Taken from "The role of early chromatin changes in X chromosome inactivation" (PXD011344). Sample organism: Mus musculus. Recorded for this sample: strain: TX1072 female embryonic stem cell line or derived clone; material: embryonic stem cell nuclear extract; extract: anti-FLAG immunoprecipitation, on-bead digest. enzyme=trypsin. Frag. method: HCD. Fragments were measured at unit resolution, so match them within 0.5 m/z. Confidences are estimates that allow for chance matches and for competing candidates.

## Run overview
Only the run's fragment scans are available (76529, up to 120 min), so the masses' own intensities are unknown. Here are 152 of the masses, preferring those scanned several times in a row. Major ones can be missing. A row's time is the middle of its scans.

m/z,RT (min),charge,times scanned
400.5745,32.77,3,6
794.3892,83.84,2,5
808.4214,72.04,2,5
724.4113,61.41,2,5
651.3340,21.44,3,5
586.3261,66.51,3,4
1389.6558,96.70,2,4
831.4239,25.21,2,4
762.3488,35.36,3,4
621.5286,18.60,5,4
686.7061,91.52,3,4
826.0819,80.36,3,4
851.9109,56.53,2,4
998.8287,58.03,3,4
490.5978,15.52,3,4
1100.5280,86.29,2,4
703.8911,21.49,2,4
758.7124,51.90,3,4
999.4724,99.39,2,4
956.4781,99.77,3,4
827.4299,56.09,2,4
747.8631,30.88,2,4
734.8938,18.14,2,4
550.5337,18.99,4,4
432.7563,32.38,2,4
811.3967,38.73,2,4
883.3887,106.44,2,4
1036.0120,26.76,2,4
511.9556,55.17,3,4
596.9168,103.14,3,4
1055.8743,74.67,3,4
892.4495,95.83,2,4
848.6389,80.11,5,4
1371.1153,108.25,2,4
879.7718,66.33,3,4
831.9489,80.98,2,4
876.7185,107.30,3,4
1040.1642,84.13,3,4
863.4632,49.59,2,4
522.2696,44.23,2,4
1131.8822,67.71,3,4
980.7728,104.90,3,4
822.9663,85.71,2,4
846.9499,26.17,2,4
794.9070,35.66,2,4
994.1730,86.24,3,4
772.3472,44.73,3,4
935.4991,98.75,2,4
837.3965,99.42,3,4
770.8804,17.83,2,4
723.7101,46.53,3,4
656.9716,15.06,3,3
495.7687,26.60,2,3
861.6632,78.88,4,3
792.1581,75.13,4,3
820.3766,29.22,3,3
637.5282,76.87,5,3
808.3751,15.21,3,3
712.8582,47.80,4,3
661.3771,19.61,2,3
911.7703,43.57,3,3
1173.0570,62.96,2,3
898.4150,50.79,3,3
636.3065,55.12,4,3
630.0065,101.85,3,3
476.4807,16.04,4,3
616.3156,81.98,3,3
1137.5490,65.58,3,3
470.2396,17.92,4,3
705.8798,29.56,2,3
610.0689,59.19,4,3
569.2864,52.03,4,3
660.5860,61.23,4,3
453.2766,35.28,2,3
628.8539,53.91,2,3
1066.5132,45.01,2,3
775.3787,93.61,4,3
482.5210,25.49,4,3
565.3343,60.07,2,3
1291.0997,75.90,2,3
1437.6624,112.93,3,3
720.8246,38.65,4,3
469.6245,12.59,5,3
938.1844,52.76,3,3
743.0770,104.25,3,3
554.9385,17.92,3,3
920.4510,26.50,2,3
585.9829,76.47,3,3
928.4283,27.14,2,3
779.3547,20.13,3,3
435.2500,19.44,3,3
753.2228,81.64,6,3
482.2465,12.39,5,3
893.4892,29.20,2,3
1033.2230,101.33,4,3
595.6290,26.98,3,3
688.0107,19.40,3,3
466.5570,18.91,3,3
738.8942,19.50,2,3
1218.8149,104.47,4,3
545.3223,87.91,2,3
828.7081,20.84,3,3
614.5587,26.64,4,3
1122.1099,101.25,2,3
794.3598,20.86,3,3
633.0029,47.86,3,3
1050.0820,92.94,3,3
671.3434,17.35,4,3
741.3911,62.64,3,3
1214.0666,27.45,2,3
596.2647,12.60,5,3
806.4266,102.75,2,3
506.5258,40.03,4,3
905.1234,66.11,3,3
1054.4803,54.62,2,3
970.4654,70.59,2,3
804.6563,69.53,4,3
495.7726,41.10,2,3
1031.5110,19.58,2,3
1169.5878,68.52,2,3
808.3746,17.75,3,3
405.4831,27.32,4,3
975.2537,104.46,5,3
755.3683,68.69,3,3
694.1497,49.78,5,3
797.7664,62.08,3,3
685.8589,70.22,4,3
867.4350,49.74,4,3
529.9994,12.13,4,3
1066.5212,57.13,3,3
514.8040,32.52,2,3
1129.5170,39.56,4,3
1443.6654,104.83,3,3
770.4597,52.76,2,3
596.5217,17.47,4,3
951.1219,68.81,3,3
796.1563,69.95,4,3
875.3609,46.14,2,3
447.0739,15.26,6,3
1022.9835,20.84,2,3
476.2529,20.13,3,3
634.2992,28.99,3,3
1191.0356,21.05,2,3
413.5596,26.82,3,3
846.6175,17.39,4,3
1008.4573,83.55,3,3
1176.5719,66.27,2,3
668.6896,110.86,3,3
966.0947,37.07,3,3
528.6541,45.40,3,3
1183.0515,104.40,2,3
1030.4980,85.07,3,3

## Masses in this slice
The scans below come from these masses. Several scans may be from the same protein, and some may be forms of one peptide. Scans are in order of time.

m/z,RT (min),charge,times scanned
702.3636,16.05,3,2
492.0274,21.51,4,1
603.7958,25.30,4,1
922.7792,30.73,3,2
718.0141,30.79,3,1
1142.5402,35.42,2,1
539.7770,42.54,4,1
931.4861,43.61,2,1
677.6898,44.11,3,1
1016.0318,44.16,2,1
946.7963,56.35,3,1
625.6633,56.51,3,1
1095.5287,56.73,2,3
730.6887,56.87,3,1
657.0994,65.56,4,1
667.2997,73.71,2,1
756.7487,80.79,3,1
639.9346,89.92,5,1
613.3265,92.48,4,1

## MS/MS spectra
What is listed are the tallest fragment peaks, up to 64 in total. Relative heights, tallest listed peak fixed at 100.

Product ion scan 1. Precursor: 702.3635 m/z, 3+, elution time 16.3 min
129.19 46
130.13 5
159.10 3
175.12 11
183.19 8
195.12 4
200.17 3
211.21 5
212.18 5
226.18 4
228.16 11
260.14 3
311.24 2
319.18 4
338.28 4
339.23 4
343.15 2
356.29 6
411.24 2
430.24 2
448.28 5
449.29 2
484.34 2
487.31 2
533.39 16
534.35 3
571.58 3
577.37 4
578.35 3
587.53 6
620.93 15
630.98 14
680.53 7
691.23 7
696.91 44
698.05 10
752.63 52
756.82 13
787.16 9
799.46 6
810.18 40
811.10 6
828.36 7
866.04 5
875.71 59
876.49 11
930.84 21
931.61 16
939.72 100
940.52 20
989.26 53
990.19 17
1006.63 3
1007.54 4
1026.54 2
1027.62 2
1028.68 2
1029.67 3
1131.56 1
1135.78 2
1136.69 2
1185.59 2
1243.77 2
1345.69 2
Suggested sequence: KVQMDGSVSGAQRLDSATVR
Confidence: 0.99
Marked peaks: 175.12 y(1)+, 200.17 a(2)+, 211.21 b(2)-NH3+, 228.16 b(2)+, 338.28 b(3)-H2O+, 339.23 b(3)-NH3+, 356.29 b(3)+, 487.31 b(4)+, 533.39 y(5)+, 534.35 y(5)+ isotope, 587.53 y(11)++, 630.98 y(12)++, 680.53 y(13)++, 752.63 y(15)++, 787.16 b(15)++, 810.18 y(16)++, 828.36 b(8)-NH3+, 866.04 b(17)++, 875.71 y(17)++, 930.84 y(18)-H2O++ or y(18)-NH3++, 939.72 y(18)++, 989.26 y(19)++

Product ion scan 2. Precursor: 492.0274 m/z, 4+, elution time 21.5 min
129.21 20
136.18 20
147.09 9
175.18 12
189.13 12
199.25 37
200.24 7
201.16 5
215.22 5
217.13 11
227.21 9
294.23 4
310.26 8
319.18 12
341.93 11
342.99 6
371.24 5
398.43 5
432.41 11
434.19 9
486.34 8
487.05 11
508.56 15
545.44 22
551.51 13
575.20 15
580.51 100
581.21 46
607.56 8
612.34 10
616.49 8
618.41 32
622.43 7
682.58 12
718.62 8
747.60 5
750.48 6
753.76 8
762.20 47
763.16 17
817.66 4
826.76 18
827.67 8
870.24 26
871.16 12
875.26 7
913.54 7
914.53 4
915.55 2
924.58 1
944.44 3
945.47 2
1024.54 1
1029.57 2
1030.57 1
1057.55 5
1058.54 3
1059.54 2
Suggested sequence: LLSESNERLQLHLKER
Confidence: 0.99
Marked peaks: 175.18 y(1)+, 199.25 a(2)+, 227.21 b(2)+, 341.93 y(5)++, 432.41 y(3)+, 508.56 y(12)+++, 545.44 y(4)+, 551.51 y(13)+++, 580.51 y(14)+++, 616.49 a(6)+, 618.41 y(15)+++, 682.58 y(5)+, 718.62 y(11)++, 762.20 y(12)++, 817.66 y(13)-H2O++, 826.76 y(13)++, 870.24 y(14)++

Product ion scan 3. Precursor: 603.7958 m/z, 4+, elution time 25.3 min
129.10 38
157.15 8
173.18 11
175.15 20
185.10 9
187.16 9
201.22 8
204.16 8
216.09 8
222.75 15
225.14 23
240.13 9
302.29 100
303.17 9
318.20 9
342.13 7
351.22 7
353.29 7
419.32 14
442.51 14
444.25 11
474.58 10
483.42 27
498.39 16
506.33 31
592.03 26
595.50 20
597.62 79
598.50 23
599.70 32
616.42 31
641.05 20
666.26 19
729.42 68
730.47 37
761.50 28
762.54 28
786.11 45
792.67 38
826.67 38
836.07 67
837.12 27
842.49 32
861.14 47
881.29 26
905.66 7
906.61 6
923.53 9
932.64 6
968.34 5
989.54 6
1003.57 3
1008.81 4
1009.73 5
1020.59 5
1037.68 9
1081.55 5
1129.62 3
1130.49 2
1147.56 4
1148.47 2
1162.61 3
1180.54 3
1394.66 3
Suggested sequence: KTLTDGLLDGNHEQESAPSTNGK
Confidence: 0.99
Marked peaks: 129.10 y(1)-H2O+, 187.16 y(2)-NH3+, 204.16 y(2)+, 222.75 b(4)++, 302.29 y(6)++, 318.20 y(3)+, 419.32 y(4)+, 444.25 b(4)+, 506.33 y(5)+, 616.42 b(6)+, 729.42 b(7)+, 730.47 b(7)+ isotope, 761.50 y(8)+, 786.11 y(15)++, 826.67 b(15)++, 842.49 b(8)+ or y(16)++, 861.14 b(16)-H2O++, 905.66 b(17)++, 1129.62 y(11)-H2O+, 1130.49 y(11)-H2O+ isotope, 1147.56 y(11)+, 1148.47 y(11)+ isotope, 1394.66 b(13)+

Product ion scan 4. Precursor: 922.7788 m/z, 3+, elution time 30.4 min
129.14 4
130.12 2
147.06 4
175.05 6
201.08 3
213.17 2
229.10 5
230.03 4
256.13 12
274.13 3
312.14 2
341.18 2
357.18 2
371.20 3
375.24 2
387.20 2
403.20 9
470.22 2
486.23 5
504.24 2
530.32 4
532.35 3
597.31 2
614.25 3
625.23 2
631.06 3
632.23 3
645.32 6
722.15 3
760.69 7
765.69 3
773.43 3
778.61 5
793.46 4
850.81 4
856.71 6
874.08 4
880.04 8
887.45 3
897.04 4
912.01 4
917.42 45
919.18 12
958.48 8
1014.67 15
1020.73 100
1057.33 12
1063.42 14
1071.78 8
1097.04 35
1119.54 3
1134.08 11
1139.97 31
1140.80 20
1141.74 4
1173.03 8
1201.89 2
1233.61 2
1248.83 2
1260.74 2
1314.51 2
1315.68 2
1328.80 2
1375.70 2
Suggested sequence: EATSVHDLNDKLENEIANKDSMHR
Confidence: 0.99
Marked peaks: 175.05 y(1)+, 201.08 b(2)+, 274.13 a(3)+, 470.22 b(5)-H2O+, 530.32 y(4)+, 645.32 y(5)+, 773.43 y(6)+, 887.45 y(7)+, 958.48 y(8)+, 1063.42 y(18)-NH3++, 1071.78 y(18)++ or y(9)+, 1139.97 y(19)++

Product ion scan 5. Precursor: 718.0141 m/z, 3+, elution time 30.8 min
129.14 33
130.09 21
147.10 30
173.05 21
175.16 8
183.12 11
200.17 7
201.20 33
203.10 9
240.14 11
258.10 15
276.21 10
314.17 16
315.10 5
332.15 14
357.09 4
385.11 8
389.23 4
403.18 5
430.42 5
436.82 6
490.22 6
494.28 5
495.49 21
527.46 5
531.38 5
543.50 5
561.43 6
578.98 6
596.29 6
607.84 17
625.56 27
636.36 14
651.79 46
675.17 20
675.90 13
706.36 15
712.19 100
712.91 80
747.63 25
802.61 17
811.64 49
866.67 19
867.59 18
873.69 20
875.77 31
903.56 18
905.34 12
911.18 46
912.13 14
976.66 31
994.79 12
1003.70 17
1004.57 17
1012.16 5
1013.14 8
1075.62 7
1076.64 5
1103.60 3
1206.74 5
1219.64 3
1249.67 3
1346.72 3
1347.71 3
Suggested sequence: EAMAQKEDMEERITTLEK
Confidence: 0.99
Marked peaks: 129.14 y(1)-H2O+, 147.10 y(1)+, 173.05 a(2)+, 183.12 b(2)-H2O+, 201.20 b(2)+, 276.21 y(2)+, 314.17 b(3)-H2O+, 332.15 b(3)+, 385.11 b(4)-H2O+, 389.23 y(3)+, 403.18 b(4)+, 490.22 y(4)+, 495.49 y(8)++, 531.38 b(5)+, 607.84 y(15)+++, 625.56 y(10)++, 651.79 y(16)+++, 675.17 y(17)+++, 712.19 prec-H2O+++, 747.63 y(12)++, 802.61 y(13)-H2O++, 811.64 y(13)++, 866.67 y(14)-H2O++, 873.69 b(15)-H2O++, 875.77 y(14)++, 903.56 b(8)+, 911.18 y(15)++, 976.66 y(16)++, 994.79 b(17)-H2O++, 1003.70 b(17)++, 1012.16 y(17)++, 1249.67 y(10)+, 1346.72 y(11)-H2O+, 1347.71 y(11)-H2O+ isotope

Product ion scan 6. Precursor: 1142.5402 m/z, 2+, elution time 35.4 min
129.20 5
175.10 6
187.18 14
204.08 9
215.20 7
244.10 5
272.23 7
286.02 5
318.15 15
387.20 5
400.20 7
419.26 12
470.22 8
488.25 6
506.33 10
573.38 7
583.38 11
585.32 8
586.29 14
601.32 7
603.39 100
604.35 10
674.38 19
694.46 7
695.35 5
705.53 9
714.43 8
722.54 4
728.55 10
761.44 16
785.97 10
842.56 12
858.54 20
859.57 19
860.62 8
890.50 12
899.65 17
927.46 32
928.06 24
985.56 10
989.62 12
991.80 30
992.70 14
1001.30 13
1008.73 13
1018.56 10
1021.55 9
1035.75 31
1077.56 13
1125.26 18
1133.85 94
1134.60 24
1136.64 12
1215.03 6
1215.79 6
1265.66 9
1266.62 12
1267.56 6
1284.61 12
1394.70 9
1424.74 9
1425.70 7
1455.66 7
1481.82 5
Against scan 3, the neutral mass is about 128.09 Da lighter. Shared peaks include scan 3's y(2)+, y(3)+, y(4)+, y(5)+, y(8)+ and y(15)++. Moved by the same mass: that scan's b(7)+ to 601.32 (b(6)+ here), b(13)+ to 1266.62 (b(12)+ here).
Suggested sequence: TLTDGLLDGNHEQESAPSTNGK
Confidence: 0.99
Marked peaks: 129.20 y(1)-H2O+, 187.18 a(2)+ or y(2)-NH3+, 204.08 y(2)+, 215.20 b(2)+, 318.15 y(3)+, 419.26 y(4)+, 470.22 b(5)-H2O+, 506.33 y(5)+, 573.38 a(6)+, 583.38 b(6)-H2O+, 585.32 y(6)-H2O+, 586.29 y(6)-NH3+, 601.32 b(6)+, 603.39 y(6)+, 604.35 y(6)+ isotope, 674.38 y(7)+, 714.43 b(7)+, 728.55 y(14)++, 761.44 y(8)+, 785.97 y(15)++, 842.56 y(16)++, 858.54 a(9)+, 890.50 y(9)+, 927.46 y(18)++, 1018.56 y(10)+, 1035.75 y(20)++, 1133.85 prec-H2O++, 1266.62 b(12)+, 1284.61 y(12)+, 1394.70 b(13)+, 1455.66 y(14)+

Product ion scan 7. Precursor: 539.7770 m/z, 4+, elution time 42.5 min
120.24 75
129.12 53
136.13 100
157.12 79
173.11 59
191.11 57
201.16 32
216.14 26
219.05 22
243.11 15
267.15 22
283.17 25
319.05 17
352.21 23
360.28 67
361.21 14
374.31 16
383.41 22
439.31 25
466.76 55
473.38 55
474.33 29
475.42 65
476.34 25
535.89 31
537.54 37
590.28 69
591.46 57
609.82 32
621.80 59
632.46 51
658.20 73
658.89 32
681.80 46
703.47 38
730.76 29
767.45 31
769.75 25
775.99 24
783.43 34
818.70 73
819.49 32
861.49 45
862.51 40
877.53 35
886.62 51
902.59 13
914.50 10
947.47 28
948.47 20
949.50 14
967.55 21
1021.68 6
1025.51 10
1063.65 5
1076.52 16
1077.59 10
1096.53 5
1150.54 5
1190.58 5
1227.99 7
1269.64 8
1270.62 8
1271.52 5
Suggested sequence: LASLSSHAAELEEDLDTARK
Confidence: 0.99
Marked peaks: 129.12 y(1)-H2O+, 157.12 a(2)+, 352.21 y(6)++, 374.31 y(3)+, 475.42 y(4)+, 476.34 y(4)+ isotope, 590.28 y(5)+, 658.20 y(18)+++, 681.80 y(19)+++, 703.47 y(6)+, 730.76 y(13)++, 767.45 b(8)+, 818.70 y(7)+, 886.62 y(16)++, 947.47 y(8)+, 948.47 y(8)+ isotope, 967.55 b(10)+, 1076.52 y(9)+, 1077.59 y(9)+ isotope

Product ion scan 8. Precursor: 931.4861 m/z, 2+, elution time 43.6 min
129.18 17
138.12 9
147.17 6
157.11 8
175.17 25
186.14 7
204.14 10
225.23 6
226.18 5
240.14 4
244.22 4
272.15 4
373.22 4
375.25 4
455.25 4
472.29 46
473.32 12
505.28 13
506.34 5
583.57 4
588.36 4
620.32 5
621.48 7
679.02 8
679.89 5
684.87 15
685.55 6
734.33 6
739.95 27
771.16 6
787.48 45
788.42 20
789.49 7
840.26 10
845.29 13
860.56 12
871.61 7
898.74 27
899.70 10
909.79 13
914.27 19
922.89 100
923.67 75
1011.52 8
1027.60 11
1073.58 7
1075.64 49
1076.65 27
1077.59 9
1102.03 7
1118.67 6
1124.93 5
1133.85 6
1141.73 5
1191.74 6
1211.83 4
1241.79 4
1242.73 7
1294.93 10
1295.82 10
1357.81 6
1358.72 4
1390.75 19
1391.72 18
Suggested sequence: RLSDTVDKLLSESNER
Confidence: 0.90
Marked peaks: 129.18 a(1)+, 157.11 y(1)-H2O+, 175.17 y(1)+, 455.25 b(4)-NH3+, 472.29 b(4)+, 473.32 b(4)+ isotope, 505.28 y(4)+, 506.34 y(4)+ isotope, 787.48 b(7)+, 788.42 b(7)+ isotope, 922.89 prec-H2O++, 1011.52 b(9)-NH3+, 1075.64 y(9)+, 1076.65 y(9)+ isotope, 1141.73 b(10)+, 1211.83 b(11)-NH3+, 1357.81 b(12)+, 1358.72 b(12)+ isotope, 1390.75 y(12)+, 1391.72 y(12)+ isotope

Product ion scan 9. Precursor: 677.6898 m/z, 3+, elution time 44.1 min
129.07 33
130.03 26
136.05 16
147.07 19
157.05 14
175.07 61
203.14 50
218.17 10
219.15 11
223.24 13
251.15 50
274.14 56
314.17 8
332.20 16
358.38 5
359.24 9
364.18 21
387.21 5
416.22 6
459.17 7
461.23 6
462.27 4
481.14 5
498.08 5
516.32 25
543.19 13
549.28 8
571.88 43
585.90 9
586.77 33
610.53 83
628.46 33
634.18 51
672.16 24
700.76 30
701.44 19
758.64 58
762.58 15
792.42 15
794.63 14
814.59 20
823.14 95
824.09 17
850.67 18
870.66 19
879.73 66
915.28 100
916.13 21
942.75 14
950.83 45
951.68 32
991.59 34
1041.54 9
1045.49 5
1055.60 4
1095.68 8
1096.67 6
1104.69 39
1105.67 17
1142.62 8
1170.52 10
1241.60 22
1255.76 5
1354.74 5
Suggested sequence: MAALEDKNSLLREVENAK
Confidence: 0.99
Marked peaks: 129.07 y(1)-H2O+, 147.07 y(1)+, 175.07 a(2)+, 203.14 b(2)+, 218.17 y(2)+, 274.14 b(3)+, 314.17 y(3)-H2O+, 332.20 y(3)+, 359.24 a(4)+, 387.21 b(4)+, 461.23 y(4)+, 481.14 b(9)++, 498.08 b(5)-H2O+, 516.32 b(5)+, 543.19 y(5)-NH3+ or y(14)-H2O+++, 549.28 y(14)+++, 586.77 y(15)+++, 610.53 y(16)+++, 634.18 y(17)+++, 700.76 y(12)++, 758.64 y(13)++, 823.14 y(14)++, 850.67 b(15)++, 870.66 y(15)-H2O++, 879.73 y(15)++, 915.28 y(16)++, 950.83 y(17)++, 1055.60 b(10)-H2O+, 1255.76 y(11)-NH3+

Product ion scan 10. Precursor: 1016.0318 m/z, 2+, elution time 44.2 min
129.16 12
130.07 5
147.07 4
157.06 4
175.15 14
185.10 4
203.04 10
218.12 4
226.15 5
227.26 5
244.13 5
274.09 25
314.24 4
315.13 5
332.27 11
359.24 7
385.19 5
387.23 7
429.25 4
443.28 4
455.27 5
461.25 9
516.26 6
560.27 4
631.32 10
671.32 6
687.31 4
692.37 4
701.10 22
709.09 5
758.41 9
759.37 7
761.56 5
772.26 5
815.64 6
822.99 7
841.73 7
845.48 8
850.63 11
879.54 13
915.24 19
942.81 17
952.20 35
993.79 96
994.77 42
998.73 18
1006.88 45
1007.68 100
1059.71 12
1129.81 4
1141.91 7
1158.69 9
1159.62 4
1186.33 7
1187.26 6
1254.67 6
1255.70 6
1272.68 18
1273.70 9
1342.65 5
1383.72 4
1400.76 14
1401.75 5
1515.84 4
Same neutral mass as scan 9, at another charge and at about the same time. Recurring here: that scan's y(2)+, y(3)+, y(4)+, y(12)++, y(13)++, y(14)++, y(15)++ and y(16)++.
Suggested sequence: MAALEDKNSLLREVENAK
Confidence: 0.99
Marked peaks: 129.16 y(1)-H2O+, 147.07 y(1)+, 175.15 a(2)+, 185.10 b(2)-H2O+, 203.04 b(2)+, 218.12 y(2)+, 274.09 b(3)+, 314.24 y(3)-H2O+, 315.13 y(3)-NH3+, 332.27 y(3)+, 359.24 a(4)+, 387.23 b(4)+, 443.28 y(4)-H2O+, 461.25 y(4)+, 516.26 b(5)+, 560.27 y(5)+, 631.32 b(6)+, 671.32 y(6)-H2O+, 701.10 y(12)++, 758.41 y(13)++, 759.37 b(7)+, 822.99 y(14)++, 845.48 y(7)+, 850.63 b(15)++, 879.54 y(15)++, 915.24 y(16)++, 1006.88 prec-H2O++, 1158.69 y(10)+, 1159.62 y(10)+ isotope, 1254.67 y(11)-H2O+, 1255.70 y(11)-NH3+, 1272.68 y(11)+, 1273.70 y(11)+ isotope, 1342.65 b(12)+, 1383.72 y(12)-NH3+, 1400.76 y(12)+, 1401.75 y(12)+ isotope, 1515.84 y(13)+

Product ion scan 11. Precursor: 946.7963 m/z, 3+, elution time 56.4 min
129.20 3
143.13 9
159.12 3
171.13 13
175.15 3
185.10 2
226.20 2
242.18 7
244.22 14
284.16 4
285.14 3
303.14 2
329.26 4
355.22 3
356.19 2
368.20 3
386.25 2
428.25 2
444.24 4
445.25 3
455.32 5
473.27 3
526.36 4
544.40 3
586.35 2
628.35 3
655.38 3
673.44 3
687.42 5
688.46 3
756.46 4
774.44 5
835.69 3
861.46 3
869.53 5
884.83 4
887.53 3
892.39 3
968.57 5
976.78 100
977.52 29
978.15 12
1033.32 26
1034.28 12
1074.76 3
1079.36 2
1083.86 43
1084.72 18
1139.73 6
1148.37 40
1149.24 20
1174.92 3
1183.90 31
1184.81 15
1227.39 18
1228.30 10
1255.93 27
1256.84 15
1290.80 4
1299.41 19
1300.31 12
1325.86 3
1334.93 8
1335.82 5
Suggested sequence: GLASGSAETLPANFRVTSSMSSPSMQPK
Confidence: 0.99
Marked peaks: 129.20 y(1)-H2O+, 143.13 a(2)+, 171.13 b(2)+, 226.20 y(2)-H2O+, 242.18 b(3)+, 244.22 y(2)+, 329.26 b(4)+, 355.22 y(3)-NH3+, 368.20 b(5)-H2O+, 386.25 b(5)+, 455.32 b(6)-H2O+, 473.27 b(6)+, 526.36 b(7)-H2O+, 544.40 b(7)+, 655.38 b(8)-H2O+, 673.44 b(8)+, 687.42 y(6)+, 688.46 y(6)+ isotope, 835.69 y(15)++, 861.46 y(8)+, 869.53 b(10)-H2O+, 887.53 b(10)+, 892.39 y(16)++, 976.78 y(18)++, 1033.32 y(19)++ or b(21)++, 1083.86 y(20)++, 1148.37 y(21)++, 1183.90 y(22)++, 1227.39 y(23)++, 1255.93 y(24)++, 1299.41 y(25)++, 1334.93 y(26)++

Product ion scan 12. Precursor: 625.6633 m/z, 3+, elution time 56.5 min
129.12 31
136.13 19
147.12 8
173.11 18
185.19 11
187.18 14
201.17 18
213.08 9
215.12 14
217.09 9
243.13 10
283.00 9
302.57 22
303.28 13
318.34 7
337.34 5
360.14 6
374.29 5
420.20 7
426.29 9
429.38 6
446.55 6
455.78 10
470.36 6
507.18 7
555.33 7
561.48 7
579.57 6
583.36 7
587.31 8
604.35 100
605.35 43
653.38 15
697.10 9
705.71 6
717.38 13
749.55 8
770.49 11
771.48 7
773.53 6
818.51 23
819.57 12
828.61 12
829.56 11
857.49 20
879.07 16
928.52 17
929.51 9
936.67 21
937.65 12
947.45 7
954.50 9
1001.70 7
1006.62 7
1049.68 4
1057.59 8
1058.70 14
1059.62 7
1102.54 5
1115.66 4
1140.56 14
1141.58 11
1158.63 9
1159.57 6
Suggested sequence: DIRGLASGSAETLPANFR
Confidence: 0.90
Marked peaks: 201.17 a(2)+, 429.38 b(9)++, 455.78 b(10)-H2O++, 507.18 y(4)+, 555.33 b(5)+, 587.31 y(5)-NH3+ or y(17)+++, 604.35 y(5)+, 605.35 y(5)+ isotope, 717.38 y(6)+ or y(14)++, 770.49 b(8)+, 771.48 b(8)+ isotope, 818.51 y(7)+, 819.57 y(7)+ isotope, 857.49 b(9)+, 928.52 b(10)+, 947.45 y(8)+, 1057.59 b(11)+, 1140.56 b(12)-H2O+, 1141.58 b(12)-H2O+ isotope, 1158.63 b(12)+, 1159.57 b(12)+ isotope

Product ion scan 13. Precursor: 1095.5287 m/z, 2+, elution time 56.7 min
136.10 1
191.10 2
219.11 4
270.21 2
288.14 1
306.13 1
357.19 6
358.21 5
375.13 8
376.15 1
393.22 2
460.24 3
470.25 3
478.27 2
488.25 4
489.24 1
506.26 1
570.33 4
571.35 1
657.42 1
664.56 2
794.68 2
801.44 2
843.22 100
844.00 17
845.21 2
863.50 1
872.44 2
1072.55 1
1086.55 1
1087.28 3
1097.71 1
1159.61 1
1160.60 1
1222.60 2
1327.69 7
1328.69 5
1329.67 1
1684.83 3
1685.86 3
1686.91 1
Suggested sequence: SMSSIPPYPASSLAGSSPPGSGR
Confidence: 0.99
Marked peaks: 136.10 immonium Y, 191.10 a(2)+, 219.11 b(2)+, 288.14 b(3)-H2O+, 306.13 b(3)+, 375.13 b(4)-H2O+, 393.22 b(4)+, 478.27 a(5)+, 488.25 b(5)-H2O+, 506.26 b(5)+, 570.33 y(6)+, 571.35 y(6)+ isotope, 657.42 y(7)+, 794.68 y(17)++, 801.44 y(9)+, 843.22 y(18)++, 872.44 y(10)+, 1087.28 prec-NH3++, 1327.69 y(15)+, 1328.69 y(15)+ isotope, 1684.83 y(18)+, 1685.86 y(18)+ isotope

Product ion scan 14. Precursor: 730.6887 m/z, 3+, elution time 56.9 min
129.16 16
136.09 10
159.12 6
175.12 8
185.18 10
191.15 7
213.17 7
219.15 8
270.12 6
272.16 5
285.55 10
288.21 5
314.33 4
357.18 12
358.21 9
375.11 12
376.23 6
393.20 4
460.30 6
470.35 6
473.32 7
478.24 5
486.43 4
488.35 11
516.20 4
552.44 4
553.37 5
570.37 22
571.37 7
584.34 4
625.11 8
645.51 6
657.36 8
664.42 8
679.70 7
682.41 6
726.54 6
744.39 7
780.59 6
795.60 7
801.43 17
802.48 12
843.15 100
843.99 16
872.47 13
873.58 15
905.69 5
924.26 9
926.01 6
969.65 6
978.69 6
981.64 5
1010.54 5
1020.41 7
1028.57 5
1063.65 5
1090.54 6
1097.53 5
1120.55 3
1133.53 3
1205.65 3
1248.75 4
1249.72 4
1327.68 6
The same neutral mass as scan 13, in a different charge state and at about the same time. The peaks in common include that scan's b(2)+, b(4)+, y(6)+, y(7)+, y(9)+, y(10)+, y(15)+ and y(18)++.
Suggested sequence: SMSSIPPYPASSLAGSSPPGSGR
Confidence: 0.99
Marked peaks: 136.09 immonium Y, 175.12 y(1)+, 191.15 a(2)+, 219.15 b(2)+, 288.21 b(3)-H2O+, 375.11 b(4)-H2O+, 393.20 b(4)+, 473.32 y(5)+, 478.24 a(5)+, 488.35 b(5)-H2O+, 553.37 y(6)-NH3+, 570.37 y(6)+, 657.36 y(7)+, 664.42 y(15)++, 682.41 b(7)-H2O+, 744.39 y(8)+, 801.43 y(9)+, 843.15 y(18)++, 872.47 y(10)+, 1205.65 b(12)+, 1327.68 y(15)+

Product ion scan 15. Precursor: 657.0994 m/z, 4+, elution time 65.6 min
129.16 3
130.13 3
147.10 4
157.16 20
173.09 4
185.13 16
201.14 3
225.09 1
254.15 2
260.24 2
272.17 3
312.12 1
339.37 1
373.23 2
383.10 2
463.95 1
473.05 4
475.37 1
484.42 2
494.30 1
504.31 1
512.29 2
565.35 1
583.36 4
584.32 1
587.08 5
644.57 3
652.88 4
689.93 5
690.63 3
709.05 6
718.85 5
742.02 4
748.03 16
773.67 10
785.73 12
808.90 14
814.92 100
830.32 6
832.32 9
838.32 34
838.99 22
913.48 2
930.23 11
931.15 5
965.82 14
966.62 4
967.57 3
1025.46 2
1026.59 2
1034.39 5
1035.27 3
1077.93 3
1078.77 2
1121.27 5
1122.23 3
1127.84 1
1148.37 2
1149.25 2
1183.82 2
Compared with scan 7, the neutral mass is about 469.29 Da heavier. Shifted by that mass, divided by the ion's charge: that scan's y(6)++ to 587.08 (y(10)++ here), y(13)++ to 965.82 (y(17)++ here), y(16)++ to 1121.27 (y(20)++ here), y(18)+++ to 814.92 (y(22)+++ here).
Suggested sequence: LASLSSHAAELEEDLDTARKDLIK
Confidence: 0.99
Marked peaks: 129.16 y(1)-H2O+, 147.10 y(1)+, 157.16 a(2)+, 185.13 b(2)+, 254.15 b(3)-H2O+, 272.17 b(3)+, 373.23 y(3)+, 587.08 y(10)++, 644.57 y(11)++, 652.88 prec-H2O++++, 689.93 y(18)+++, 709.05 y(12)++, 748.03 y(20)+++, 773.67 y(13)++, 785.73 y(21)+++, 808.90 y(22)-NH3+++ or y(22)-H2O+++, 814.92 y(22)+++, 832.32 b(16)-H2O++ or y(23)-H2O+++, 838.32 b(9)+ or y(23)+++, 930.23 y(16)++, 965.82 y(17)++, 1121.27 y(20)++

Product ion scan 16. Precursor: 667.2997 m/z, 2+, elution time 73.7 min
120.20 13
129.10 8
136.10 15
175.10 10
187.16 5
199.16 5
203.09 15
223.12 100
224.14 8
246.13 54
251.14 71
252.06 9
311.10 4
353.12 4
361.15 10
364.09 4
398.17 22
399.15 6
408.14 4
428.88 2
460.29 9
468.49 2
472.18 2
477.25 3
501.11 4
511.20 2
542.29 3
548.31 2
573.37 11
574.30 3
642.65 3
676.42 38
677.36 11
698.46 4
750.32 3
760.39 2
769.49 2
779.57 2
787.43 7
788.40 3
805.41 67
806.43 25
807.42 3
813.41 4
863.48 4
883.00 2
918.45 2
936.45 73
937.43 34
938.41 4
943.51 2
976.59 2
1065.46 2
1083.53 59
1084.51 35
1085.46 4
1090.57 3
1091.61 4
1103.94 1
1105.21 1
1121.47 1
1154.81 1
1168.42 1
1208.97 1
Suggested sequence: SYFMECLVDAR
Confidence: 0.99
Marked peaks: 120.20 immonium F, 136.10 immonium Y, 175.10 y(1)+, 223.12 a(2)+, 246.13 y(2)+, 251.14 b(2)+, 361.15 y(3)+, 398.17 b(3)+, 399.15 b(3)+ isotope, 460.29 y(4)+, 511.20 b(4)-H2O+, 542.29 y(9)++, 573.37 y(5)+, 574.30 y(5)+ isotope, 676.42 y(6)+, 677.36 y(6)+ isotope, 787.43 y(7)-H2O+, 805.41 y(7)+, 806.43 y(7)+ isotope, 918.45 y(8)-H2O+, 936.45 y(8)+, 937.43 y(8)+ isotope, 1065.46 y(9)-H2O+, 1083.53 y(9)+, 1084.51 y(9)+ isotope

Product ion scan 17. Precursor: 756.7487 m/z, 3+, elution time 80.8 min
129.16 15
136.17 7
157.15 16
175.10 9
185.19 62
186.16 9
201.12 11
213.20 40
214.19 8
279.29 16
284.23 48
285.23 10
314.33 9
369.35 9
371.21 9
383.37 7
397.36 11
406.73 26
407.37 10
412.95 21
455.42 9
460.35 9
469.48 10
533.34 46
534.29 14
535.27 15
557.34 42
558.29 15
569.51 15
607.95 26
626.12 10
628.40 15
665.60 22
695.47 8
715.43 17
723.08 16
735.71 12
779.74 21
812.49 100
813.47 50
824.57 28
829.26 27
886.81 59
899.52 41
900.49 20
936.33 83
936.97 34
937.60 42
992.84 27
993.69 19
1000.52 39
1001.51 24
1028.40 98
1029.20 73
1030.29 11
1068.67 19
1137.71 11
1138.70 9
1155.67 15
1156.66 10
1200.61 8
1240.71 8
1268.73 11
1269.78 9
Suggested sequence: LRLAIQEIMSLTSPSAPPTSR
Confidence: 0.99
Marked peaks: 157.15 y(1)-H2O+, 175.10 y(1)+, 279.29 y(5)++, 284.23 b(5)++, 383.37 b(3)+, 406.73 y(8)++, 412.95 b(7)++, 460.35 y(4)+, 469.48 b(8)++, 557.34 y(5)+, 558.29 y(5)+ isotope, 569.51 b(10)-H2O++, 626.12 b(11)-H2O++, 628.40 y(6)+, 695.47 b(6)+, 715.43 y(7)+, 723.08 y(14)++, 812.49 y(8)+, 813.47 y(8)+ isotope, 824.57 b(7)+, 899.52 y(9)+, 900.49 y(9)+ isotope, 937.60 b(8)+, 1000.52 y(10)+, 1001.51 y(10)+ isotope, 1068.67 b(9)+, 1137.71 b(10)-H2O+, 1138.70 b(10)-H2O+ isotope, 1155.67 b(10)+, 1156.66 b(10)+ isotope, 1200.61 y(12)+, 1268.73 b(11)+, 1269.78 b(11)+ isotope

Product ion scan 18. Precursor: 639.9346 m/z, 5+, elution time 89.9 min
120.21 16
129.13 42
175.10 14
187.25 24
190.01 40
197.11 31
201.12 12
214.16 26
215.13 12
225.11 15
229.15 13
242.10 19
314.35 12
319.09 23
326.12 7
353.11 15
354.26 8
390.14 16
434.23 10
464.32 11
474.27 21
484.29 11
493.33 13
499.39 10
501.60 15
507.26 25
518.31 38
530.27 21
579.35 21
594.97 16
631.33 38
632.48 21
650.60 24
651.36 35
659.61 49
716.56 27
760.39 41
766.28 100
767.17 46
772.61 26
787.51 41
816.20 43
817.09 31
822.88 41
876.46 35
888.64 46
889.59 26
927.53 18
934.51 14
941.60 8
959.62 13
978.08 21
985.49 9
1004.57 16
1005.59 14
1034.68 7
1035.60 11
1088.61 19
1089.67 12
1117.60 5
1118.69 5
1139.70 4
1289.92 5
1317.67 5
Suggested sequence: QLEETQHDKDQLVVTIEALKAELEQMR with an M+1 precursor
Confidence: 0.90
Marked peaks: 175.10 y(1)+, 214.16 a(2)+, 225.11 b(2)-NH3+, 242.10 b(2)+, 353.11 b(3)-H2O+, 434.23 y(3)+, 594.97 y(10)++, 659.61 y(11)++, 766.28 y(13)++, 816.20 y(14)++, 822.88 y(21)+++, 876.46 y(7)+, 985.49 y(25)+++, 1004.57 y(8)+, 1034.68 y(18)-H2O++, 1117.60 y(9)+, 1317.67 y(11)+

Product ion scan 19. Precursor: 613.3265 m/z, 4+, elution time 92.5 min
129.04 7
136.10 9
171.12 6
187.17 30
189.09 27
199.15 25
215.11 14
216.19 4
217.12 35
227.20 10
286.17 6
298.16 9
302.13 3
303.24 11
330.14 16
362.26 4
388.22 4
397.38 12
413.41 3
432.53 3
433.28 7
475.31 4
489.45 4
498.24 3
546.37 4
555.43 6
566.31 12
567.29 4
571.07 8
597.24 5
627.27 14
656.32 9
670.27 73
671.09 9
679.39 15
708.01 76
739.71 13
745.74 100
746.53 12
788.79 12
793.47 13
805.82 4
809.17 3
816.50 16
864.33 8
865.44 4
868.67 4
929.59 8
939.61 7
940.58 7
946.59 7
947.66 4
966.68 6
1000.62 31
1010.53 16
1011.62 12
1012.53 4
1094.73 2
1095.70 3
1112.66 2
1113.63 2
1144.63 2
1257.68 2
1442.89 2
Suggested sequence: SELIEAIREAVVYLAHTHDGAR
Confidence: 0.99
Marked peaks: 136.10 immonium Y, 189.09 a(2)+, 199.15 b(2)-H2O+, 217.12 b(2)+, 286.17 y(3)-NH3+, 302.13 a(3)+, 303.24 y(3)+, 330.14 b(3)+, 397.38 y(7)++, 489.45 y(9)++, 555.43 y(5)+, 571.07 y(10)++, 656.32 y(6)+, 670.27 y(12)++ or y(18)+++, 708.01 y(19)+++, 745.74 y(20)+++, 788.79 y(21)+++, 793.47 y(7)+, 864.33 y(8)+, 865.44 y(8)+ isotope, 939.61 b(17)-H2O++, 1095.70 b(10)-NH3+, 1112.66 b(10)+

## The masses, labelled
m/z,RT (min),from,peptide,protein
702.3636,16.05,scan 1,KVQMDGSVSGAQRLDSATVR,Ppfia1
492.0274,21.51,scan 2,LLSESNERLQLHLKER,Ppfia1
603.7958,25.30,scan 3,KTLTDGLLDGNHEQESAPSTNGK,Ppfia1
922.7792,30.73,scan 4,EATSVHDLNDKLENEIANKDSMHR,Ppfia1
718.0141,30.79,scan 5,EAMAQKEDMEERITTLEK,Ppfia1
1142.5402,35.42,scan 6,TLTDGLLDGNHEQESAPSTNGK,Ppfia1
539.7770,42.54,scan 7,LASLSSHAAELEEDLDTARK,Ppfia1
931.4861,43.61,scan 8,RLSDTVDKLLSESNER,Ppfia1
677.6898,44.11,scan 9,MAALEDKNSLLREVENAK,Ppfia1
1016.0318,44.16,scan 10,MAALEDKNSLLREVENAK,Ppfia1
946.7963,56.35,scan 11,GLASGSAETLPANFRVTSSMSSPSMQPK,Ppfia1
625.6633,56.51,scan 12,DIRGLASGSAETLPANFR,Ppfia1
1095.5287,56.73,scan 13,SMSSIPPYPASSLAGSSPPGSGR,Ppfia1
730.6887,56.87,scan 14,SMSSIPPYPASSLAGSSPPGSGR,Ppfia1
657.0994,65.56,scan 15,LASLSSHAAELEEDLDTARKDLIK,Ppfia1
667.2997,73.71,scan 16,SYFMECLVDAR,Ppfia1
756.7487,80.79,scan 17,LRLAIQEIMSLTSPSAPPTSR,Ppfia1
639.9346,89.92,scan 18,QLEETQHDKDQLVVTIEALKAELEQMR with an M+1 precursor,Ppfia1
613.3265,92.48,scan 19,SELIEAIREAVVYLAHTHDGAR,Pum3

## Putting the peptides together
- Scans 1, 2, 3, 4, 5, 6, 7, 8, 9, 10, 11, 12, 13, 14, 15, 16, 17 and 18: 16 peptides of Liprin-alpha 1 (Ppfia1, B8QI33). These scans cover residues 214-236, 272-295, 309-326, 334-357, 470-511, 513-539, 701-723, 968-988, 1047-1057 and 1213-1263 of its 1267 residues.